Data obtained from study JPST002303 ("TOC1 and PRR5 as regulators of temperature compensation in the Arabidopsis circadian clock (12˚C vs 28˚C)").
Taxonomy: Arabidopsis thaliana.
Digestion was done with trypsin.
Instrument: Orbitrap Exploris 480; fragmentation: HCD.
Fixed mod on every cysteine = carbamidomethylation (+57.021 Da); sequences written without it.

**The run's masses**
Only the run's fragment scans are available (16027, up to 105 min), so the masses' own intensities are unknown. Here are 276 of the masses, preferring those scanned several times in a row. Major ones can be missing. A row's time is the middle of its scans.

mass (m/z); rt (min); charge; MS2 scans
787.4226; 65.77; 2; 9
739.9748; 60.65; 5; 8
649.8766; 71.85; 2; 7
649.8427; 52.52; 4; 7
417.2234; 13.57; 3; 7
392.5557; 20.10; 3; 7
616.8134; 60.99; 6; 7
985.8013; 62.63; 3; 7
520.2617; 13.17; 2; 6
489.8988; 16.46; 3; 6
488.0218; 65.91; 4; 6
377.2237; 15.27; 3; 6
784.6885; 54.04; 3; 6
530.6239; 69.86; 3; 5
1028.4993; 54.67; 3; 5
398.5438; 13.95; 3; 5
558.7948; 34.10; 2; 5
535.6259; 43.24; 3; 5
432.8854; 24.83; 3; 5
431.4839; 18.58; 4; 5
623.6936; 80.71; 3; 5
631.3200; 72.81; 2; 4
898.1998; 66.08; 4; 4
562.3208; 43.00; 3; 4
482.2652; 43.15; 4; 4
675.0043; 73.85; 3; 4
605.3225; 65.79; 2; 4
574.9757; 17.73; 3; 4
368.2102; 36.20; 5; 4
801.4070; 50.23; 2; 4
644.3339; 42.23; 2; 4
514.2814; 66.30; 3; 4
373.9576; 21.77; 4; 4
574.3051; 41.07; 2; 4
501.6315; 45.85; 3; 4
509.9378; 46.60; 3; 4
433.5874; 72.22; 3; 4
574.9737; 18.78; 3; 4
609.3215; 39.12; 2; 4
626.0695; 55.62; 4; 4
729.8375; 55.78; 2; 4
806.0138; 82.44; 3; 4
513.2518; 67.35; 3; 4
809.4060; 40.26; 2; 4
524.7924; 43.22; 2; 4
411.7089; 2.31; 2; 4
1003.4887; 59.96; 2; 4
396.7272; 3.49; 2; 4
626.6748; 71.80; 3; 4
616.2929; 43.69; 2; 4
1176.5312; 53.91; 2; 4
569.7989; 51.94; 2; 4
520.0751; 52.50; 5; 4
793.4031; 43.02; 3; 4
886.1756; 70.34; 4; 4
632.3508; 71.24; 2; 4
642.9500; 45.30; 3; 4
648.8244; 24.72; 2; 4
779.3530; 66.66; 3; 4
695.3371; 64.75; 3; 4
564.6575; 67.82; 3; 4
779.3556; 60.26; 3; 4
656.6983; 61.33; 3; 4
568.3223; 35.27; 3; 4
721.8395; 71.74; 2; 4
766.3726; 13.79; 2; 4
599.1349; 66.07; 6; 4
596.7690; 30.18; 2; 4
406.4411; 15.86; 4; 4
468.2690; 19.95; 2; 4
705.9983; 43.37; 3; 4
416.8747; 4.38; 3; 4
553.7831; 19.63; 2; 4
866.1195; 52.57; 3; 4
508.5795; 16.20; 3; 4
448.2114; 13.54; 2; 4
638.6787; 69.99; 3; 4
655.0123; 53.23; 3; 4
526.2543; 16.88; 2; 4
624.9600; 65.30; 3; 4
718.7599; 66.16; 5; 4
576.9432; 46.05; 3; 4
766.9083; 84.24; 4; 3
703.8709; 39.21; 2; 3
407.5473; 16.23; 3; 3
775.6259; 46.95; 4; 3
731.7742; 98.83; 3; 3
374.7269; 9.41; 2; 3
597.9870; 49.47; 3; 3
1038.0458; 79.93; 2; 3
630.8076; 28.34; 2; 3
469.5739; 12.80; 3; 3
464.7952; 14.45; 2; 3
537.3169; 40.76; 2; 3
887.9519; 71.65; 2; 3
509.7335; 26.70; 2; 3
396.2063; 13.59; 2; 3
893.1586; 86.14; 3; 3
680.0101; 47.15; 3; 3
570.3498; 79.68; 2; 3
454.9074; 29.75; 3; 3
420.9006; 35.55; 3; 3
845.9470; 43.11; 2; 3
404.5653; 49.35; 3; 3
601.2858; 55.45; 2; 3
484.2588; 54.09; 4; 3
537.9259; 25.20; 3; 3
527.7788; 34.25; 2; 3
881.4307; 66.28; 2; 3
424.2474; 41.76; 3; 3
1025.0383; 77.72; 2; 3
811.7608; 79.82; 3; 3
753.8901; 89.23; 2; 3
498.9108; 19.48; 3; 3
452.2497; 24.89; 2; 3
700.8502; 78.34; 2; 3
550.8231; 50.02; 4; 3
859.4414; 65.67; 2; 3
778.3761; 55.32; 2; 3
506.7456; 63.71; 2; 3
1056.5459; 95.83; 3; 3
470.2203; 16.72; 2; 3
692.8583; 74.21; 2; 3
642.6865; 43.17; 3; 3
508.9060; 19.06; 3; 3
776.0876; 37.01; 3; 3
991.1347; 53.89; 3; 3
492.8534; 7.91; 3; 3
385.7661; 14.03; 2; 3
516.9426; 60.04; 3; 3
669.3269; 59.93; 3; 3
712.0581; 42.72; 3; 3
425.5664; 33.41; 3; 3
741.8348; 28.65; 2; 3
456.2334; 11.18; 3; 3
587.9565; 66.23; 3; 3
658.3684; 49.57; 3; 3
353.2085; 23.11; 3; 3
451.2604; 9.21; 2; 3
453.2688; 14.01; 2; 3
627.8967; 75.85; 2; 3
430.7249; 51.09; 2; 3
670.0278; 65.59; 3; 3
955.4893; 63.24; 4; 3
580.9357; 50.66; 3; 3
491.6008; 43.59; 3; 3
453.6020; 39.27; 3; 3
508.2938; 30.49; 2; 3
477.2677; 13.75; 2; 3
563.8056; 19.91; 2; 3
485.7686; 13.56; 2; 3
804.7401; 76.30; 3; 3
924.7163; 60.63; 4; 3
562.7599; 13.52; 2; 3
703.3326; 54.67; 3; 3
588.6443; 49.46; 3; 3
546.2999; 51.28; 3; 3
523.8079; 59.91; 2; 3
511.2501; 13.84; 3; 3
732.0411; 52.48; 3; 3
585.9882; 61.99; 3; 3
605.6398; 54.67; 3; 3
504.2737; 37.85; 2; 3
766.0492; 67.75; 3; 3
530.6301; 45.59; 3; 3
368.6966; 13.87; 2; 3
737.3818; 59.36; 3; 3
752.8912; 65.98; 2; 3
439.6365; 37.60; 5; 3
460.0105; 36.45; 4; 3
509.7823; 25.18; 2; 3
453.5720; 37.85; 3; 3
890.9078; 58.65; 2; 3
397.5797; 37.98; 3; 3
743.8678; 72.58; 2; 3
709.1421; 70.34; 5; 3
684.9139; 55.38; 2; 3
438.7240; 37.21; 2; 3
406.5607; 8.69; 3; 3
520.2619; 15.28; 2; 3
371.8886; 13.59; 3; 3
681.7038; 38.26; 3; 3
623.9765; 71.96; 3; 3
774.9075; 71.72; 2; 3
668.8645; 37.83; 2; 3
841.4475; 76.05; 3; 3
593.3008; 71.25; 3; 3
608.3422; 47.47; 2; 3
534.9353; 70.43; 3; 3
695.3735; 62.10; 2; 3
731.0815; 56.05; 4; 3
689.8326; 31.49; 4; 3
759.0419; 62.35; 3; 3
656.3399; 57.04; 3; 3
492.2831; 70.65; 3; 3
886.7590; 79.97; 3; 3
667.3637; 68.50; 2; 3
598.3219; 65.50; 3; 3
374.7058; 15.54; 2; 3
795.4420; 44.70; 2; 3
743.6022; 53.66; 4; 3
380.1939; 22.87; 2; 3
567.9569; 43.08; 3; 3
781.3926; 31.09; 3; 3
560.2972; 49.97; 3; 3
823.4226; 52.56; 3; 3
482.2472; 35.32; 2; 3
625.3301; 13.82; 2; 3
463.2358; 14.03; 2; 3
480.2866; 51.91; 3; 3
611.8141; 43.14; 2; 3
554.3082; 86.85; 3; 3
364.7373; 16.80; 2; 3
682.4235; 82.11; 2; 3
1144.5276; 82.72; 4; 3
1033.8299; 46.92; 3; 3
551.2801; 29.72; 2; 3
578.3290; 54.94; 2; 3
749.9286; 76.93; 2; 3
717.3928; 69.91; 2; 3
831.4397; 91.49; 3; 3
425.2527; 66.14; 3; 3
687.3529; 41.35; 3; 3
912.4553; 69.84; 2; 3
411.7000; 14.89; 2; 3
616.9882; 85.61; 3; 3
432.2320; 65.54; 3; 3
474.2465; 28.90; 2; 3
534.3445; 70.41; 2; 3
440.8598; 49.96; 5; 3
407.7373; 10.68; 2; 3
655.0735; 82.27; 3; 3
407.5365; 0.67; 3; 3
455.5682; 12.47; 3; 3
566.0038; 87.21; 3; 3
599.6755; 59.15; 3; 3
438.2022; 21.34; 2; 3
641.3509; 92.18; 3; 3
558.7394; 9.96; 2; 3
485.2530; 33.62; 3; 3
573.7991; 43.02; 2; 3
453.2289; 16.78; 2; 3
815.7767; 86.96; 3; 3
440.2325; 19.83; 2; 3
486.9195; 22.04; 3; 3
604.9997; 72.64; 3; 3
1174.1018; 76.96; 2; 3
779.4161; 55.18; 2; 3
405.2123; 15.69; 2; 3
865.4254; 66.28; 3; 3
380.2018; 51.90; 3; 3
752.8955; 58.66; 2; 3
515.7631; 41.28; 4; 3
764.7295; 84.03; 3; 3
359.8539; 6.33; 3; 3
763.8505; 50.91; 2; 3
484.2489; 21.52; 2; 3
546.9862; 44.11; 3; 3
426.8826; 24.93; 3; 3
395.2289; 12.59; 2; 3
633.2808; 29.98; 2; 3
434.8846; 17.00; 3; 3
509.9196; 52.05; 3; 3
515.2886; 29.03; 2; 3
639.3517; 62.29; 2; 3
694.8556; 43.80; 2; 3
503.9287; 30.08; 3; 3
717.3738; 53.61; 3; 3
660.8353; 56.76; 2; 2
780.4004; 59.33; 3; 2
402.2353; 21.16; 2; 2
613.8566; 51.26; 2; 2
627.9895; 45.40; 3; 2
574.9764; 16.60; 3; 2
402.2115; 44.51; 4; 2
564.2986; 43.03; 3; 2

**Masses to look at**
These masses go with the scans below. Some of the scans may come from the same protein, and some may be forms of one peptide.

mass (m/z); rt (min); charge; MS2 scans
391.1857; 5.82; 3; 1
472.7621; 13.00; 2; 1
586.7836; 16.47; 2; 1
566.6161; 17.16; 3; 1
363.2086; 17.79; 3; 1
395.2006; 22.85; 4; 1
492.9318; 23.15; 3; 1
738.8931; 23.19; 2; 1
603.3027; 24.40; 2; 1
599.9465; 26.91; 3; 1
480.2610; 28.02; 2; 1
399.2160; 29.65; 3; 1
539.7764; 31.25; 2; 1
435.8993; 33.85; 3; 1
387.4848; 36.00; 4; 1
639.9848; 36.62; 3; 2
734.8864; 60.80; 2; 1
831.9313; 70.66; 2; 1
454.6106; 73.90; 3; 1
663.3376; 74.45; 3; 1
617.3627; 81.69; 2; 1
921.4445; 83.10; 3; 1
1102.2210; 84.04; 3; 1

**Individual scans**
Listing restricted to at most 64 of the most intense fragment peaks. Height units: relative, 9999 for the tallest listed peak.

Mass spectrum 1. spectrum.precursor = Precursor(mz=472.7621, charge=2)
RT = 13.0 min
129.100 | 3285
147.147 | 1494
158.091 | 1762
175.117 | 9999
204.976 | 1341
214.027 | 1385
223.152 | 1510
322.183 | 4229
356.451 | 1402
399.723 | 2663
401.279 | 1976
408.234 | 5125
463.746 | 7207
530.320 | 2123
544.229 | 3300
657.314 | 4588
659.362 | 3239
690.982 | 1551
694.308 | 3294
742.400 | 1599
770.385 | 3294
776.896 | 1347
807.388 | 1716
Leading candidate: EREELLR (99%)
From: Eukaryotic translation initiation factor 3 subunit A (TIF3A1, Q9LD55)
Marked peaks:
y1 +R: 175.117
y3 +LL: 401.279
y4 +E: 530.320
y5 +E: 659.362
y6 2+ +R: 408.234
b4: 544.229
b5 +L: 657.314
b6 +L: 770.385
y1-NH3: 158.091
y6-NH3 2+: 399.723
a6: 742.400
precursor-H2O 2+: 463.746

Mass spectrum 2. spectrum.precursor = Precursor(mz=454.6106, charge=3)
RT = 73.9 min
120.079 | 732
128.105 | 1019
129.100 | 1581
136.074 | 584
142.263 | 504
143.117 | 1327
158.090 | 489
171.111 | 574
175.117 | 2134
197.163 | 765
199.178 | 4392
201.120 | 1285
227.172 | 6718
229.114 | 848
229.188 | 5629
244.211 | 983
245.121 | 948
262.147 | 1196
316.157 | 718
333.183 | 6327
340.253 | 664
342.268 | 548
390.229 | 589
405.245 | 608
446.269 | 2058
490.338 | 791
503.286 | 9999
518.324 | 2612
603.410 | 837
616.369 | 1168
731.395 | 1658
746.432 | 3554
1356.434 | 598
Leading candidate: KLYLIDLGLASR (99%)
From: non-specific serine/threonine protein kinase (AXX17_At3g03350, A0A384KXE3)
Marked peaks:
y1 +R: 175.117
y2 +S: 262.147
y3 +A: 333.183
y4 +L: 446.269
y5 +G: 503.286
y6 +L: 616.369
y7 +D: 731.395
b3 +KLY: 405.245
b4 +L: 518.324
b6 +ID: 746.432
y1-NH3: 158.090
y2-NH3: 245.121
y3-NH3: 316.157
LG-CO internal: 143.117
LG internal: 171.111
LI-CO internal: 199.178
ID-CO internal: 201.120
LI internal: 227.172
ID internal: 229.114
imm. Y: 136.074

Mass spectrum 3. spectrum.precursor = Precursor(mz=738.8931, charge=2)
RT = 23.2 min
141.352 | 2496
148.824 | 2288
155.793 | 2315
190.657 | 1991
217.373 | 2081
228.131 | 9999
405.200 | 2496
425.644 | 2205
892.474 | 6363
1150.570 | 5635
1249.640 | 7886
Leading candidate: VQVGNSPVYKTER (90%)
From: non-specific serine/threonine protein kinase (AXX17_At3g03350, A0A384KXE3)
Marked peaks:
y7: 892.474
y10 +GNS: 1150.570
y11 +V: 1249.640
b2 +VQ: 228.131

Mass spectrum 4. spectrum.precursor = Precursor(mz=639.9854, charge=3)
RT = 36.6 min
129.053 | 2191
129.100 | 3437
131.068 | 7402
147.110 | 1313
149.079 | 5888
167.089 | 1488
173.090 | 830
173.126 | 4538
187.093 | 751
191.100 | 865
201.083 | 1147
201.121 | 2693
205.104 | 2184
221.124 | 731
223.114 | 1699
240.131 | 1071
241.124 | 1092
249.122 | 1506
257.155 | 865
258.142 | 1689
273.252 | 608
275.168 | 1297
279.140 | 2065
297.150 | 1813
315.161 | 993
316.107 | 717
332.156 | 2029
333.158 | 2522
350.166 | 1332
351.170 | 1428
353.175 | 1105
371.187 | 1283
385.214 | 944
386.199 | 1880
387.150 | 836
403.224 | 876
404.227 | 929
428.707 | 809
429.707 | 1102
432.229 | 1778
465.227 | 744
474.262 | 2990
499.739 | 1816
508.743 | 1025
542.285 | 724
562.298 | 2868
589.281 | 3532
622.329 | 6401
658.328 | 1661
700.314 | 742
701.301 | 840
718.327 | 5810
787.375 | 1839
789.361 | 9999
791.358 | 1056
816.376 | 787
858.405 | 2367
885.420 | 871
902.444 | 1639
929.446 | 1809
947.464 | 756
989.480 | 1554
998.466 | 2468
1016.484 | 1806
Leading candidate: LSEKEAEAASLAEDAQQK (99%)
From: Protein PLASTID TRANSCRIPTIONALLY ACTIVE 16, chloroplastic (PTAC16, Q9STF2)
Marked peaks:
y1 +K: 147.110
y2 +Q: 275.168
y3 +Q: 403.224
y4 +A: 474.262
y5 +D: 589.281
y6 +E: 718.327
y7 +A: 789.361
y8 +L: 902.444
y9 +S: 989.480
b2 +LS: 201.121
b6: 658.328
b7 +E: 787.375
b8 +A: 858.405
b8 2+: 429.707
b9 +A: 929.446
b9 2+: 465.227
b10 +S: 1016.484
b10 2+: 508.743
y1-H2O: 129.100
y2-H2O: 257.155
y2-NH3: 258.142
y3-H2O: 385.214
y3-NH3: 386.199
y6-H2O: 700.314
y6-NH3: 701.301
y8-NH3: 885.420
b10-H2O: 998.466
b10-H2O 2+: 499.739
a2: 173.126
EA-CO internal: 173.090
EA internal: 201.083

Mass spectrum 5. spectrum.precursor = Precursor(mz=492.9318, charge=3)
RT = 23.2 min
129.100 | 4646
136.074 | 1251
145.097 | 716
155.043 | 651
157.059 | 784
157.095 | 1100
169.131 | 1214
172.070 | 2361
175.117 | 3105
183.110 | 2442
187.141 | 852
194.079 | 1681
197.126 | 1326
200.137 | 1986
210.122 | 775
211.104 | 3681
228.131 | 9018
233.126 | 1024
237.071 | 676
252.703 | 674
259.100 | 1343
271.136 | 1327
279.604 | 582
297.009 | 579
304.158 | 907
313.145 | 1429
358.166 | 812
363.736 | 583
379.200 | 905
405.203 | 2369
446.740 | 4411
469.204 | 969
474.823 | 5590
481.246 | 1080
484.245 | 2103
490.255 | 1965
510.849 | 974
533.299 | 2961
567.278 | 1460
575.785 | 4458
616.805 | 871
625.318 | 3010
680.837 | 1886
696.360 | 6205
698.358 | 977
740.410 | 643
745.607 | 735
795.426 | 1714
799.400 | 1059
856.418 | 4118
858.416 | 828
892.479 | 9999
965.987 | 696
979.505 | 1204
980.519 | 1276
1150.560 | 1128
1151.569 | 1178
Same neutral mass as scan 3, at another charge and at about the same time. The peaks in common include that scan's b2, y7 and y10.
Leading candidate: VQVGNSPVYKTER (99%)
From: non-specific serine/threonine protein kinase (AXX17_At3g03350, A0A384KXE3)
Marked peaks:
y1 +R: 175.117
y2 +E: 304.158
y3 +T: 405.203
y4 +K: 533.299
y5 +Y: 696.360
y6 +V: 795.426
y7 +P: 892.479
y7 2+: 446.740
y8 +S: 979.505
y8 2+: 490.255
y10 +GN: 1150.560
y10 2+: 575.785
y11 2+ +V: 625.318
b2 +VQ: 228.131
y8-H2O 2+: 481.246
y11-NH3 2+: 616.805
y12-NH3 2+: 680.837
b2-H2O: 210.122
b2-NH3: 211.104
b6-H2O: 567.278
a2: 200.137
VG-CO internal: 129.100
VG internal: 157.095
PV-CO internal: 169.131
GN internal: 172.070
PV internal: 197.126
GNS internal: 259.100
VGN internal: 271.136
VGNS internal: 358.166
imm. Y: 136.074
y10 M+1: 1151.569

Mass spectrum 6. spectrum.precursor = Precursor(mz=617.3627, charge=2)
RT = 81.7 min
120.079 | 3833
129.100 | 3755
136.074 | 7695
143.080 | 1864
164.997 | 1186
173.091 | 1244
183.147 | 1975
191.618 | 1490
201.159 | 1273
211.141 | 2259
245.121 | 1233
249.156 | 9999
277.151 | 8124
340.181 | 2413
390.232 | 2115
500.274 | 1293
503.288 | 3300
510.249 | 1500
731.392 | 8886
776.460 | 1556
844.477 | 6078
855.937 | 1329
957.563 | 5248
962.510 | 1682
Relative to scan 2, this peptide measures about 128.10 Da lighter. Recurring here: that scan's y5 and y7. Moved by the same mass: that scan's b3 to 277.151 (b2 here), b4 to 390.232 (b3 here).
Leading candidate: LYLIDLGLASR (90%)
From: non-specific serine/threonine protein kinase (AXX17_At3g03350, A0A384KXE3)
Marked peaks:
y5: 503.288
y7 +DL: 731.392
y8 +I: 844.477
y9 +L: 957.563
b2 +LY: 277.151
b3 +L: 390.232
y2-NH3: 245.121
a2: 249.156
imm. Y: 136.074

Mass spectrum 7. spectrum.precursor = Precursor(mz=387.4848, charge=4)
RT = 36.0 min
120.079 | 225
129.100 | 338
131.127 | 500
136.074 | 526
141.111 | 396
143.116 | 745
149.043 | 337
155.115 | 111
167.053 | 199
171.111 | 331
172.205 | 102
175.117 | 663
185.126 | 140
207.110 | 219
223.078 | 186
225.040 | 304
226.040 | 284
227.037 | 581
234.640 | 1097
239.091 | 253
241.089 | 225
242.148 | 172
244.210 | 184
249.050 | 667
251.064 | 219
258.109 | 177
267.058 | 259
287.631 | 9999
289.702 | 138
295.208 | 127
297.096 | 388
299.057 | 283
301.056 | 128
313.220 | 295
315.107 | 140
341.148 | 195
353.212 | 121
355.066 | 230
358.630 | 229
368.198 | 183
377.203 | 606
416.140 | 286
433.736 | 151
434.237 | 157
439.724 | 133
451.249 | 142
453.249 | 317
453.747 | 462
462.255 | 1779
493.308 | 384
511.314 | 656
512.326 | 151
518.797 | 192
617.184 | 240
Leading candidate: KLAPTIGIAVDHRR (90%)
From: Large ribosomal subunit protein eL13z (RPL13B, P41127)
Marked peaks:
y1 +R: 175.117
y3 2+ +HR: 234.640
y6 2+ +AVD: 377.203
y8 2+ +GI: 462.255
y9 2+ +I: 518.797
b3 +KLA: 313.220
b5 +PT: 511.314
y3-NH3: 451.249
y6-H2O 2+: 368.198
y8-H2O 2+: 453.249
y8-NH3 2+: 453.747
b3-H2O: 295.208
b5-H2O: 493.308
GIA internal: 242.148

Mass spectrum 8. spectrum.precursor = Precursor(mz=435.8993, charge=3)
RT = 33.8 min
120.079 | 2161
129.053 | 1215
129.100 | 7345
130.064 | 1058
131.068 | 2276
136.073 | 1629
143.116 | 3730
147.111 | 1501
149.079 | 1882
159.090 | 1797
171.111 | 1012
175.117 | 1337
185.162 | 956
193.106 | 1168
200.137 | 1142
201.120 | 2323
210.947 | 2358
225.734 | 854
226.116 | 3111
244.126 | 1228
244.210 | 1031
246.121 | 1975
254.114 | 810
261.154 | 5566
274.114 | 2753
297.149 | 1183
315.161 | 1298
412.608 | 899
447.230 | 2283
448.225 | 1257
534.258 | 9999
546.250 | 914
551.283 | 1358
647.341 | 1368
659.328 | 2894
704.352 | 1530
Leading candidate: AKDISSGLSWNK (99%)
From: Protein PLASTID TRANSCRIPTIONALLY ACTIVE 16, chloroplastic (PTAC16, Q9STF2)
Marked peaks:
y1 +K: 147.111
y2 +N: 261.154
y3 +W: 447.230
y4 +S: 534.258
y5 +L: 647.341
b2 +AK: 200.137
b3 +D: 315.161
b7: 659.328
y1-H2O: 129.100
y2-NH3: 244.126
b3-H2O: 297.149
b3-H2O 2+: 149.079
GL-CO internal: 143.116
GL internal: 171.111
IS internal: 201.120
SW-CO internal: 246.121
SW internal: 274.114
imm. W: 159.090

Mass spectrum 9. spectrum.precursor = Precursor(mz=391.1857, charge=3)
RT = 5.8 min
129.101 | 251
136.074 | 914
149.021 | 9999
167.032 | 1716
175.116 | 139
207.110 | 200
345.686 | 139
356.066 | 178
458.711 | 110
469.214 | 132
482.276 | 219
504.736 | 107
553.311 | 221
Leading candidate: YASCHAHLGR (90%)
From: non-specific serine/threonine protein kinase (AXX17_At3g03350, A0A384KXE3)
Marked peaks:
y1 +R: 175.116
y4 +HLG: 482.276
y5 +A: 553.311
y9 2+: 504.736
a2: 207.110
imm. Y: 136.074

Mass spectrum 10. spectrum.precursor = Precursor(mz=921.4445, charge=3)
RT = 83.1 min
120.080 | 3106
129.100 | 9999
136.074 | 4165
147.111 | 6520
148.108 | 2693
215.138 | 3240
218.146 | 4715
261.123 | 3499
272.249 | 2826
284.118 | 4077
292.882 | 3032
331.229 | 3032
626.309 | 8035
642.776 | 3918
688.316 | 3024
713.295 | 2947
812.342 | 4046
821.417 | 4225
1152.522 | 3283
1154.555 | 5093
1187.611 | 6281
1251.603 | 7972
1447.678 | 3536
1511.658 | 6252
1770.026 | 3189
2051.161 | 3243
Leading candidate: LM[Oxidation]EGEHVGPFNLGNPGEFTM[Oxidation]LELAK (90%)
From: UDP-glucuronic acid decarboxylase 2 (UXS2, Q9LZI2) (or a close relative)
Marked peaks:
y1 +K: 147.111
y2 +A: 218.146
y3 +L: 331.229
y7: 821.417
y10 +GEF: 1154.555
y11 2+ +P: 626.309
y23 2+: 1251.603
b2 +LM[Oxidation]: 261.123
b6: 713.295
b7 +V: 812.342
b14: 1511.658
y1-H2O: 129.100
y11-CH4SO: 1187.611
b14-CH4SO: 1447.678
PGE internal: 284.118
imm. F: 120.080

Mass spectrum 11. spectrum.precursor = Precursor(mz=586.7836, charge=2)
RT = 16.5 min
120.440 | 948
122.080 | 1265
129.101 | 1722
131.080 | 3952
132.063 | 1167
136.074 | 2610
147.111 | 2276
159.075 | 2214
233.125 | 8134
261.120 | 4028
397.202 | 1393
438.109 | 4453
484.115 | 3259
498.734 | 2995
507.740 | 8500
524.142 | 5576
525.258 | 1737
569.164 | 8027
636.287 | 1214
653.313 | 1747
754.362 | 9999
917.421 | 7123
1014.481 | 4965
Leading candidate: GTPYTQQSYK (99%)
From: non-specific serine/threonine protein kinase (AXX17_At3g03350, A0A384KXE3)
Marked peaks:
y1 +K: 147.111
y3 +SY: 397.202
y4 +Q: 525.258
y5 +Q: 653.313
y6 +T: 754.362
y7 +Y: 917.421
y8 +P: 1014.481
y8 2+: 507.740
b2 +GT: 159.075
y1-H2O: 129.101
y5-NH3: 636.287
y8-H2O 2+: 498.734
a2: 131.080
PY-CO internal: 233.125
PY internal: 261.120
imm. Y: 136.074

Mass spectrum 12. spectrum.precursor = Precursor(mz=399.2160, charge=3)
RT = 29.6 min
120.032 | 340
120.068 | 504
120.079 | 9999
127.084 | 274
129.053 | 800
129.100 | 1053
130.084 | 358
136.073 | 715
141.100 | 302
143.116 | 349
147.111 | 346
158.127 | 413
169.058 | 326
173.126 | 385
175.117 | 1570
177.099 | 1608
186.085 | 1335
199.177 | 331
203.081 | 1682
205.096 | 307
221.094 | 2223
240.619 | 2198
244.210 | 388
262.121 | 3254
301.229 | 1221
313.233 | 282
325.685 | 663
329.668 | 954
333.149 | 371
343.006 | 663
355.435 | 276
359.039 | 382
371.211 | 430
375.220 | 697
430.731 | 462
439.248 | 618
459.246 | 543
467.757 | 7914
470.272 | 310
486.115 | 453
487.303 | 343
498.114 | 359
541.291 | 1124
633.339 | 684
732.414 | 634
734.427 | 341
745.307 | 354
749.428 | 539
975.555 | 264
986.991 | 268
Leading candidate: GGFGQVYVGRR (99%)
From: non-specific serine/threonine protein kinase (AXX17_At3g03350, A0A384KXE3)
Marked peaks:
y1 +R: 175.117
y4 +VGR: 487.303
y5 2+ +Y: 325.685
y6 +V: 749.428
y6 2+: 375.220
y7 2+ +Q: 439.248
y8 2+ +G: 467.757
y9 2+ +F: 541.291
y3-NH3: 371.211
y4-NH3: 470.272
y5-NH3: 633.339
y7-NH3 2+: 430.731
y8-NH3 2+: 459.246
GF-CO internal: 177.099
GQ internal: 186.085
GF internal: 205.096
FGQ internal: 333.149
imm. F: 120.079
imm. Y: 136.073

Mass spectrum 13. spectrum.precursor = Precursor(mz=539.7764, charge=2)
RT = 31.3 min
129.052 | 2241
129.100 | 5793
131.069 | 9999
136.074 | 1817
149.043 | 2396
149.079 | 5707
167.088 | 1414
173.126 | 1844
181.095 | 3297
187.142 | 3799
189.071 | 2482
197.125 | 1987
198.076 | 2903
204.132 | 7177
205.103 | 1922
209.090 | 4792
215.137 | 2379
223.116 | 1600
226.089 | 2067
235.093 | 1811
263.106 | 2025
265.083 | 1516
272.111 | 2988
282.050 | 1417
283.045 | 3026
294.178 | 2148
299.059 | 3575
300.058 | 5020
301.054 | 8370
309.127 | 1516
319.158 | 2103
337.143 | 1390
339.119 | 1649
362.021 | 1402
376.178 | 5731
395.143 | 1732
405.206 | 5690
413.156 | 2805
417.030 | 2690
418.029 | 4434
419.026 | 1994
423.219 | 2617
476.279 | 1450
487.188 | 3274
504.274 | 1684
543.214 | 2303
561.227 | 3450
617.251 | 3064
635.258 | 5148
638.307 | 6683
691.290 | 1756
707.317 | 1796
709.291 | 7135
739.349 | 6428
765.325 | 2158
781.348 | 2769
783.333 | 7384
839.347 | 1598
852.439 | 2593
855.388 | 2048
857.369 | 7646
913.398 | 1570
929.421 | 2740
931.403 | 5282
Leading candidate: EPLTVYGDGK (99%)
From: UDP-glucuronic acid decarboxylase 2 (UXS2, Q9LZI2) (or a close relative)
Marked peaks:
y2 +GK: 204.132
y3 +D: 319.158
y4 +G: 376.178
y6 +VY: 638.307
y7 +T: 739.349
y8 +L: 852.439
y1-H2O: 129.100
b2-H2O: 209.090
b4-H2O: 423.219
imm. Y: 136.074

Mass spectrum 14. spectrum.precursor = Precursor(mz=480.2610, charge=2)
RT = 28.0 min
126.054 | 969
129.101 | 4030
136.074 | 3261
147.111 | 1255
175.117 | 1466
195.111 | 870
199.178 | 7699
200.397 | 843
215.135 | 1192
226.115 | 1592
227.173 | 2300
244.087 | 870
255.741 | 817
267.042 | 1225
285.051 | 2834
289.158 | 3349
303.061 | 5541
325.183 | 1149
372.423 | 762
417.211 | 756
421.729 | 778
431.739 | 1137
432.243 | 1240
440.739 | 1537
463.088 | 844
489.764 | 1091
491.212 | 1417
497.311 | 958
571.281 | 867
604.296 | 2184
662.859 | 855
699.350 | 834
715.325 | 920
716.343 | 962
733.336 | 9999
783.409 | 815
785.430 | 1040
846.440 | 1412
Leading candidate: IIEISDNR (99%)
From: RNA-binding KH domain-containing protein RCF3 (RCF3, Q8W4B1)
Marked peaks:
y1 +R: 175.117
y2 +N: 289.158
y4 +SD: 491.212
y5 +I: 604.296
y6 +E: 733.336
b2 +II: 227.173
y6-H2O: 715.325
a2: 199.178

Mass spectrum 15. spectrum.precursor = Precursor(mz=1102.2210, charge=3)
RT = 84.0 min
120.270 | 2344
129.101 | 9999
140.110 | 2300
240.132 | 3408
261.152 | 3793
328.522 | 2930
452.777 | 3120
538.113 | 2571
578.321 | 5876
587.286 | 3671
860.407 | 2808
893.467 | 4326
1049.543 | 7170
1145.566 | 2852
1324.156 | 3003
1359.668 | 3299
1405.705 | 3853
Leading candidate: LSEKEAEAASLAEDAQQKADAVGVTVDGLFNK (60%)
From: Protein PLASTID TRANSCRIPTIONALLY ACTIVE 16, chloroplastic (PTAC16, Q9STF2), if the peptide is right
Marked peaks:
y2 +NK: 261.152
y5 +GLF: 578.321
y8 +TVD: 893.467
y10 +GV: 1049.543
y14: 1405.705
y26 2+: 1324.156
y27 2+ +A: 1359.668
b5: 587.286
y1-H2O: 129.101

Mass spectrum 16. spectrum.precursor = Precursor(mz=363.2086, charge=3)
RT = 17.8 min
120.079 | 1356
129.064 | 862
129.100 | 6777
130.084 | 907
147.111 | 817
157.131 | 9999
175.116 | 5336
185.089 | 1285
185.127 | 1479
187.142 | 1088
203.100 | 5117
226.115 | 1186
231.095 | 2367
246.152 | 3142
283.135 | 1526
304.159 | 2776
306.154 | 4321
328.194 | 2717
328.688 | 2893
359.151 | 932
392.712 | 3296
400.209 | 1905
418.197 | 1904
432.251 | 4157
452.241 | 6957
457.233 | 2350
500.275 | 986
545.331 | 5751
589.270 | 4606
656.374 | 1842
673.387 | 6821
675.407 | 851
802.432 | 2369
Leading candidate: ALTEQLKER (99%)
From: Eukaryotic translation initiation factor 3 subunit A (TIF3A1, Q9LD55)
Marked peaks:
y1 +R: 175.116
y2 +E: 304.159
y3 +K: 432.251
y4 +L: 545.331
y5 +Q: 673.387
y6 +E: 802.432
y7 2+ +T: 452.241
b2 +AL: 185.127
y5-NH3: 656.374
y5-H2O 2+: 328.194
y5-NH3 2+: 328.688
y6-H2O 2+: 392.712
y8-NH3 2+: 500.275
a2: 157.131
TE-CO internal: 203.100
TE internal: 231.095
TEQ internal: 359.151

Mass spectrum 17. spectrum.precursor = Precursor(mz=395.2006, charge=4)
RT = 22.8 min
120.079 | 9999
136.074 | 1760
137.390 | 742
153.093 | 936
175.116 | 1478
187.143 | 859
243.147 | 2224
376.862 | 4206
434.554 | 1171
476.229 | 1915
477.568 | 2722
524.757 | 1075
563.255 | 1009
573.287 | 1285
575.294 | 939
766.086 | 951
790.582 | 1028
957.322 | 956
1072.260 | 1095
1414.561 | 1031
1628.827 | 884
Leading candidate: FERPPSYSEGRPR (99%)
From: At2g44720/F16B22.21 (At2g44710, Q8RWQ1)
Marked peaks:
y1 +R: 175.116
y4 2+ +GRP: 243.147
y8 2+: 476.229
y9 2+ +P: 524.757
y11 3+ +RP: 434.554
y12 3+ +E: 477.568
imm. F: 120.079
imm. Y: 136.074

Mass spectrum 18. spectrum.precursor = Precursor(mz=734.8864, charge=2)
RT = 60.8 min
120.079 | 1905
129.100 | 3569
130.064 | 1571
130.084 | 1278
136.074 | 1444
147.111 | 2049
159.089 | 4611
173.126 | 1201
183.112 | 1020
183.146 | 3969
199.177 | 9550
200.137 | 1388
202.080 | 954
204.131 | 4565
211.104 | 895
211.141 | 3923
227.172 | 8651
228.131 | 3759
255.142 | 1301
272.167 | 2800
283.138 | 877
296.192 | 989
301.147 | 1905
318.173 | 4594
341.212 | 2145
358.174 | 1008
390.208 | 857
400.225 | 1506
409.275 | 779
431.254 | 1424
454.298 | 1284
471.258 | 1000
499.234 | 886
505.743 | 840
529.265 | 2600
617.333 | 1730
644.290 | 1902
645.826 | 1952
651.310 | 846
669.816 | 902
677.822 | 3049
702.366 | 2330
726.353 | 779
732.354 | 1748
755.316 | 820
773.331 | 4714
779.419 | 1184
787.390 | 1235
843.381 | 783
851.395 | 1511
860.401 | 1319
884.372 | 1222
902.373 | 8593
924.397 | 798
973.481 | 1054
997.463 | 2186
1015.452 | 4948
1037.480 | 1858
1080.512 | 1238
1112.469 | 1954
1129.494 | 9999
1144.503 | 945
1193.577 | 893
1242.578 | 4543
Leading candidate: LLINLEEDEQPR (99%)
From: non-specific serine/threonine protein kinase (AXX17_At3g03350, A0A384KXE3)
Marked peaks:
y2 +PR: 272.167
y3 +Q: 400.225
y4 +E: 529.265
y5 +D: 644.290
y6 +E: 773.331
y7 +E: 902.373
y8 +L: 1015.452
y9 +N: 1129.494
y10 +I: 1242.578
b2 +LL: 227.172
b4 +IN: 454.298
y2-NH3: 255.142
y6-H2O: 755.316
y9-NH3: 1112.469
y11-NH3 2+: 669.816
a2: 199.177
IN-CO internal: 200.137
IN internal: 228.131
LIN internal: 341.212

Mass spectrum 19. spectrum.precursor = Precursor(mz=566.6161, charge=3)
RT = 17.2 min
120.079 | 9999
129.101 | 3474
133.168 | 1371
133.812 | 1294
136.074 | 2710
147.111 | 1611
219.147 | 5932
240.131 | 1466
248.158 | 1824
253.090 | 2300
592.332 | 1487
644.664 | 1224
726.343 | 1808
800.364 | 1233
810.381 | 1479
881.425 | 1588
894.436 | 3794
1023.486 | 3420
Leading candidate: VFGDQKEGSSAAATTTK (90%)
From: UDP-glucuronic acid decarboxylase 2 (UXS2, Q9LZI2)
Marked peaks:
y1 +K: 147.111
y2 +T: 248.158
y6: 592.332
y10: 894.436
y11 +E: 1023.486
y15 2+: 726.343
y1-H2O: 129.101
a2: 219.147
imm. F: 120.079

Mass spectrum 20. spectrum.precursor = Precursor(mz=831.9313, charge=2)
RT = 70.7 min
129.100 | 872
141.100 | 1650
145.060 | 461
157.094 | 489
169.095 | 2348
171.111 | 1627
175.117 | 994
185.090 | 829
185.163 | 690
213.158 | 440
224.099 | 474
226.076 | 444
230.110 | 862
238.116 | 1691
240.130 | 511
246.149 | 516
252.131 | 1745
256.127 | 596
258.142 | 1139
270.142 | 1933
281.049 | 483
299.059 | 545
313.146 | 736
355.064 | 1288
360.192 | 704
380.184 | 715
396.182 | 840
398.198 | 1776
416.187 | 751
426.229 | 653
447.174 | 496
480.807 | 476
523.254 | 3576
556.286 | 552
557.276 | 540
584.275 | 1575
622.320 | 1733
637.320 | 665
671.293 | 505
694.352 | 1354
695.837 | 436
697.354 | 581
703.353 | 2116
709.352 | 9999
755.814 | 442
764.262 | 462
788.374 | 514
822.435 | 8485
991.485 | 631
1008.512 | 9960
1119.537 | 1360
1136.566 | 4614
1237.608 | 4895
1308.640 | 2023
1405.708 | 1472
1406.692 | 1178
Leading candidate: IGSPATQWISVYNAR (99%)
From: non-specific serine/threonine protein kinase (AXX17_At3g03350, A0A384KXE3)
Marked peaks:
y1 +R: 175.117
y2 +A: 246.149
y3 +N: 360.192
y4 +Y: 523.254
y5 +V: 622.320
y6 +S: 709.352
y7 +I: 822.435
y8 +W: 1008.512
y9 +Q: 1136.566
y10 +T: 1237.608
y11 +A: 1308.640
y12 +P: 1405.708
y12 2+: 703.353
b2 +IG: 171.111
b3 +S: 258.142
b5 +PA: 426.229
y8-NH3: 991.485
y9-NH3: 1119.537
y12-H2O 2+: 694.352
b3-H2O: 240.130
b7-H2O: 637.320
PA-CO internal: 141.100
GS internal: 145.060
SP-CO internal: 157.094
PA internal: 169.095
SP internal: 185.090
TQ internal: 230.110
SPA-H2O internal: 238.116
PAT-H2O internal: 252.131
SPA internal: 256.127
PAT internal: 270.142
GSPA internal: 313.146
PATQ internal: 398.198
TQW internal: 416.187
PATQW internal: 584.275
PATQWI internal: 697.354

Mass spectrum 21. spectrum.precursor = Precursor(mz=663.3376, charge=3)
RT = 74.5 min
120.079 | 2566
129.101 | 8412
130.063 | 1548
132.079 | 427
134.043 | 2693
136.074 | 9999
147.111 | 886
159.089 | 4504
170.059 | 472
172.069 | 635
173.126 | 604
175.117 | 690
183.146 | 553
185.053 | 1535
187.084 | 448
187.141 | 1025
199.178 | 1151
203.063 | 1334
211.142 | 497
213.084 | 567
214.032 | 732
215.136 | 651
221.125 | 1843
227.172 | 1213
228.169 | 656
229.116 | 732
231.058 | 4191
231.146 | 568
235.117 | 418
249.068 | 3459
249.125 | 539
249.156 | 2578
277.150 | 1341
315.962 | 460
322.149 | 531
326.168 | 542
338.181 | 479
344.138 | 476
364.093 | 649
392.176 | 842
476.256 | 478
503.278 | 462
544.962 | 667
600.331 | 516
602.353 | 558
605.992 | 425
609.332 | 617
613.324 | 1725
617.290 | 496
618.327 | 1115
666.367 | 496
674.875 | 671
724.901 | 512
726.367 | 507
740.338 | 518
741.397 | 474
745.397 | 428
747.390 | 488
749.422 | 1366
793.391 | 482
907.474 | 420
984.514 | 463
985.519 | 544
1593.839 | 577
Leading candidate: KVFGGLFKQETIYIDDD (90%)
From: Protein PLASTID TRANSCRIPTIONALLY ACTIVE 16, chloroplastic (PTAC16, Q9STF2)
Marked peaks:
y1 +D: 134.043
y2 +D: 249.068
y3 +D: 364.093
b2 +KV: 228.169
b6: 602.353
b7 +F: 749.422
b12 2+: 674.875
y2-H2O: 231.058
b2-NH3: 211.142
b11-H2O 2+: 609.332
b12-NH3 2+: 666.367
IDD internal: 344.138
YID internal: 392.176
imm. F: 120.079
imm. Y: 136.074

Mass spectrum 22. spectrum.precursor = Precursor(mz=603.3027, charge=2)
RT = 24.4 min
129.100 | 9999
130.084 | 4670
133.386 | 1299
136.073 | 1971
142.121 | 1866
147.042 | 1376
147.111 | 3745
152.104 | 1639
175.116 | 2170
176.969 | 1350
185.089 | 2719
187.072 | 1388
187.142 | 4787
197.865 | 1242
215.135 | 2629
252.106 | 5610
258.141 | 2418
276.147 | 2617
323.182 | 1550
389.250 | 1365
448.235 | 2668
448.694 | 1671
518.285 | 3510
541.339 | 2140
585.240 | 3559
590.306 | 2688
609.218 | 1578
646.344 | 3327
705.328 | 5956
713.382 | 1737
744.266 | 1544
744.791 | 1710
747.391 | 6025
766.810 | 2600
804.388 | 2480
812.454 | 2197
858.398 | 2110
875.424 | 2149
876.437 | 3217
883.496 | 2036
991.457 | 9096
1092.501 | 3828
Leading candidate: LTDETQETLR (50%); ITDETQETLR (50%)
The sequence fits with Ile and with Leu.
From: non-specific serine/threonine protein kinase (AXX17_At3g03350, A0A384KXE3)
Marked peaks, assuming the first:
y1 +R: 175.116
y3 +TL: 389.250
y4 +E: 518.285
y5 +Q: 646.344
y6 +T: 747.391
y7 +E: 876.437
y8 +D: 991.457
y9 +T: 1092.501
b2 +LT: 215.135
a2: 187.142

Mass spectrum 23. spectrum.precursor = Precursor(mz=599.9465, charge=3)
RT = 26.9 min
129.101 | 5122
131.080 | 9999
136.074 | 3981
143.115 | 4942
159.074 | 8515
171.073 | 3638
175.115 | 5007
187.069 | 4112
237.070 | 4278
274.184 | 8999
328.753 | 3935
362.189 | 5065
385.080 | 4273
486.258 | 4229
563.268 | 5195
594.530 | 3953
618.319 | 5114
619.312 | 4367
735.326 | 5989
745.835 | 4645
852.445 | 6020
Leading candidate: SAVADNDSGESKFSEVR (90%)
From: Probable prolyl 4-hydroxylase 4 (P4H4, Q8LAN3)
Marked peaks:
y2 +VR: 274.184
y7: 852.445
y13 2+: 735.326
b2 +SA: 159.074
y5-H2O: 619.312
a2: 131.080

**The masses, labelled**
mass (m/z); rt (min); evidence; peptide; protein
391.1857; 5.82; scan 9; YASCHAHLGR; non-specific serine/threonine protein kinase (A0A384KXE3)
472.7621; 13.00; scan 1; EREELLR; TIF3A1
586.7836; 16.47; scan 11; GTPYTQQSYK; non-specific serine/threonine protein kinase (A0A384KXE3)
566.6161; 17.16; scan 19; VFGDQKEGSSAAATTTK; UXS2
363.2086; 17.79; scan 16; ALTEQLKER; TIF3A1
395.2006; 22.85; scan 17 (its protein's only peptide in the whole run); FERPPSYSEGRPR; At2g44720/F16B22.21 (Q8RWQ1) (rests on one peptide)
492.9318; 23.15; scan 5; VQVGNSPVYKTER; non-specific serine/threonine protein kinase (A0A384KXE3)
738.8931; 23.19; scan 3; VQVGNSPVYKTER; non-specific serine/threonine protein kinase (A0A384KXE3)
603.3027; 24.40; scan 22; LTDETQETLR (I or L uncertain); non-specific serine/threonine protein kinase (A0A384KXE3)
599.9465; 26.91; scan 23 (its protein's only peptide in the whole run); SAVADNDSGESKFSEVR; P4H4 (rests on one peptide)
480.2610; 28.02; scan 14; IIEISDNR; RCF3
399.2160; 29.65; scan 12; GGFGQVYVGRR; non-specific serine/threonine protein kinase (A0A384KXE3)
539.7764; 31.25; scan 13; EPLTVYGDGK; UXS2 (or a close relative)
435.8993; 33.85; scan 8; AKDISSGLSWNK; PTAC16
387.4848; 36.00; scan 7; KLAPTIGIAVDHRR; RPL13B
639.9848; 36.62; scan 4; LSEKEAEAASLAEDAQQK; PTAC16
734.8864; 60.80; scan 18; LLINLEEDEQPR; non-specific serine/threonine protein kinase (A0A384KXE3)
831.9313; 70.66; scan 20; IGSPATQWISVYNAR; non-specific serine/threonine protein kinase (A0A384KXE3)
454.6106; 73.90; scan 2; KLYLIDLGLASR; non-specific serine/threonine protein kinase (A0A384KXE3)
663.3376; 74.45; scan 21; KVFGGLFKQETIYIDDD; PTAC16
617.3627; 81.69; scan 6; LYLIDLGLASR; non-specific serine/threonine protein kinase (A0A384KXE3)
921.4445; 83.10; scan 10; LM[Oxidation]EGEHVGPFNLGNPGEFTM[Oxidation]LELAK; UXS2 (or a close relative)
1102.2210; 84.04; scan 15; LSEKEAEAASLAEDAQQKADAVGVTVDGLFNK (uncertain); PTAC16, if the peptide is right

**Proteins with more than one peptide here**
- Scans 1 and 16: 2 peptides of Eukaryotic translation initiation factor 3 subunit A (TIF3A1, Q9LD55). These scans cover residues 666-674 and 854-860 of its 987 residues.
- Scans 2, 3, 5, 6, 9, 11, 12, 18, 20 and 22: 9 peptides of non-specific serine/threonine protein kinase (AXX17_At3g03350, A0A384KXE3). These scans cover residues 132-144, 149-159, 287-298, 323-332, 442-453, 458-472, 567-576 and 663-672 of its 701 residues.
- Scans 4, 8 and 21: 3 peptides of Protein PLASTID TRANSCRIPTIONALLY ACTIVE 16, chloroplastic (PTAC16, Q9STF2). These scans cover residues 386-403, 418-429 and 494-510 of its 510 residues. Scan 15 may belong here too.
- Scans 10, 13 and 19: 3 peptides of UDP-glucuronic acid decarboxylase 2 (UXS2, Q9LZI2). These scans cover residues 315-324, 342-366 and 425-441 of its 445 residues. 2 of the peptides could also come from a close relative.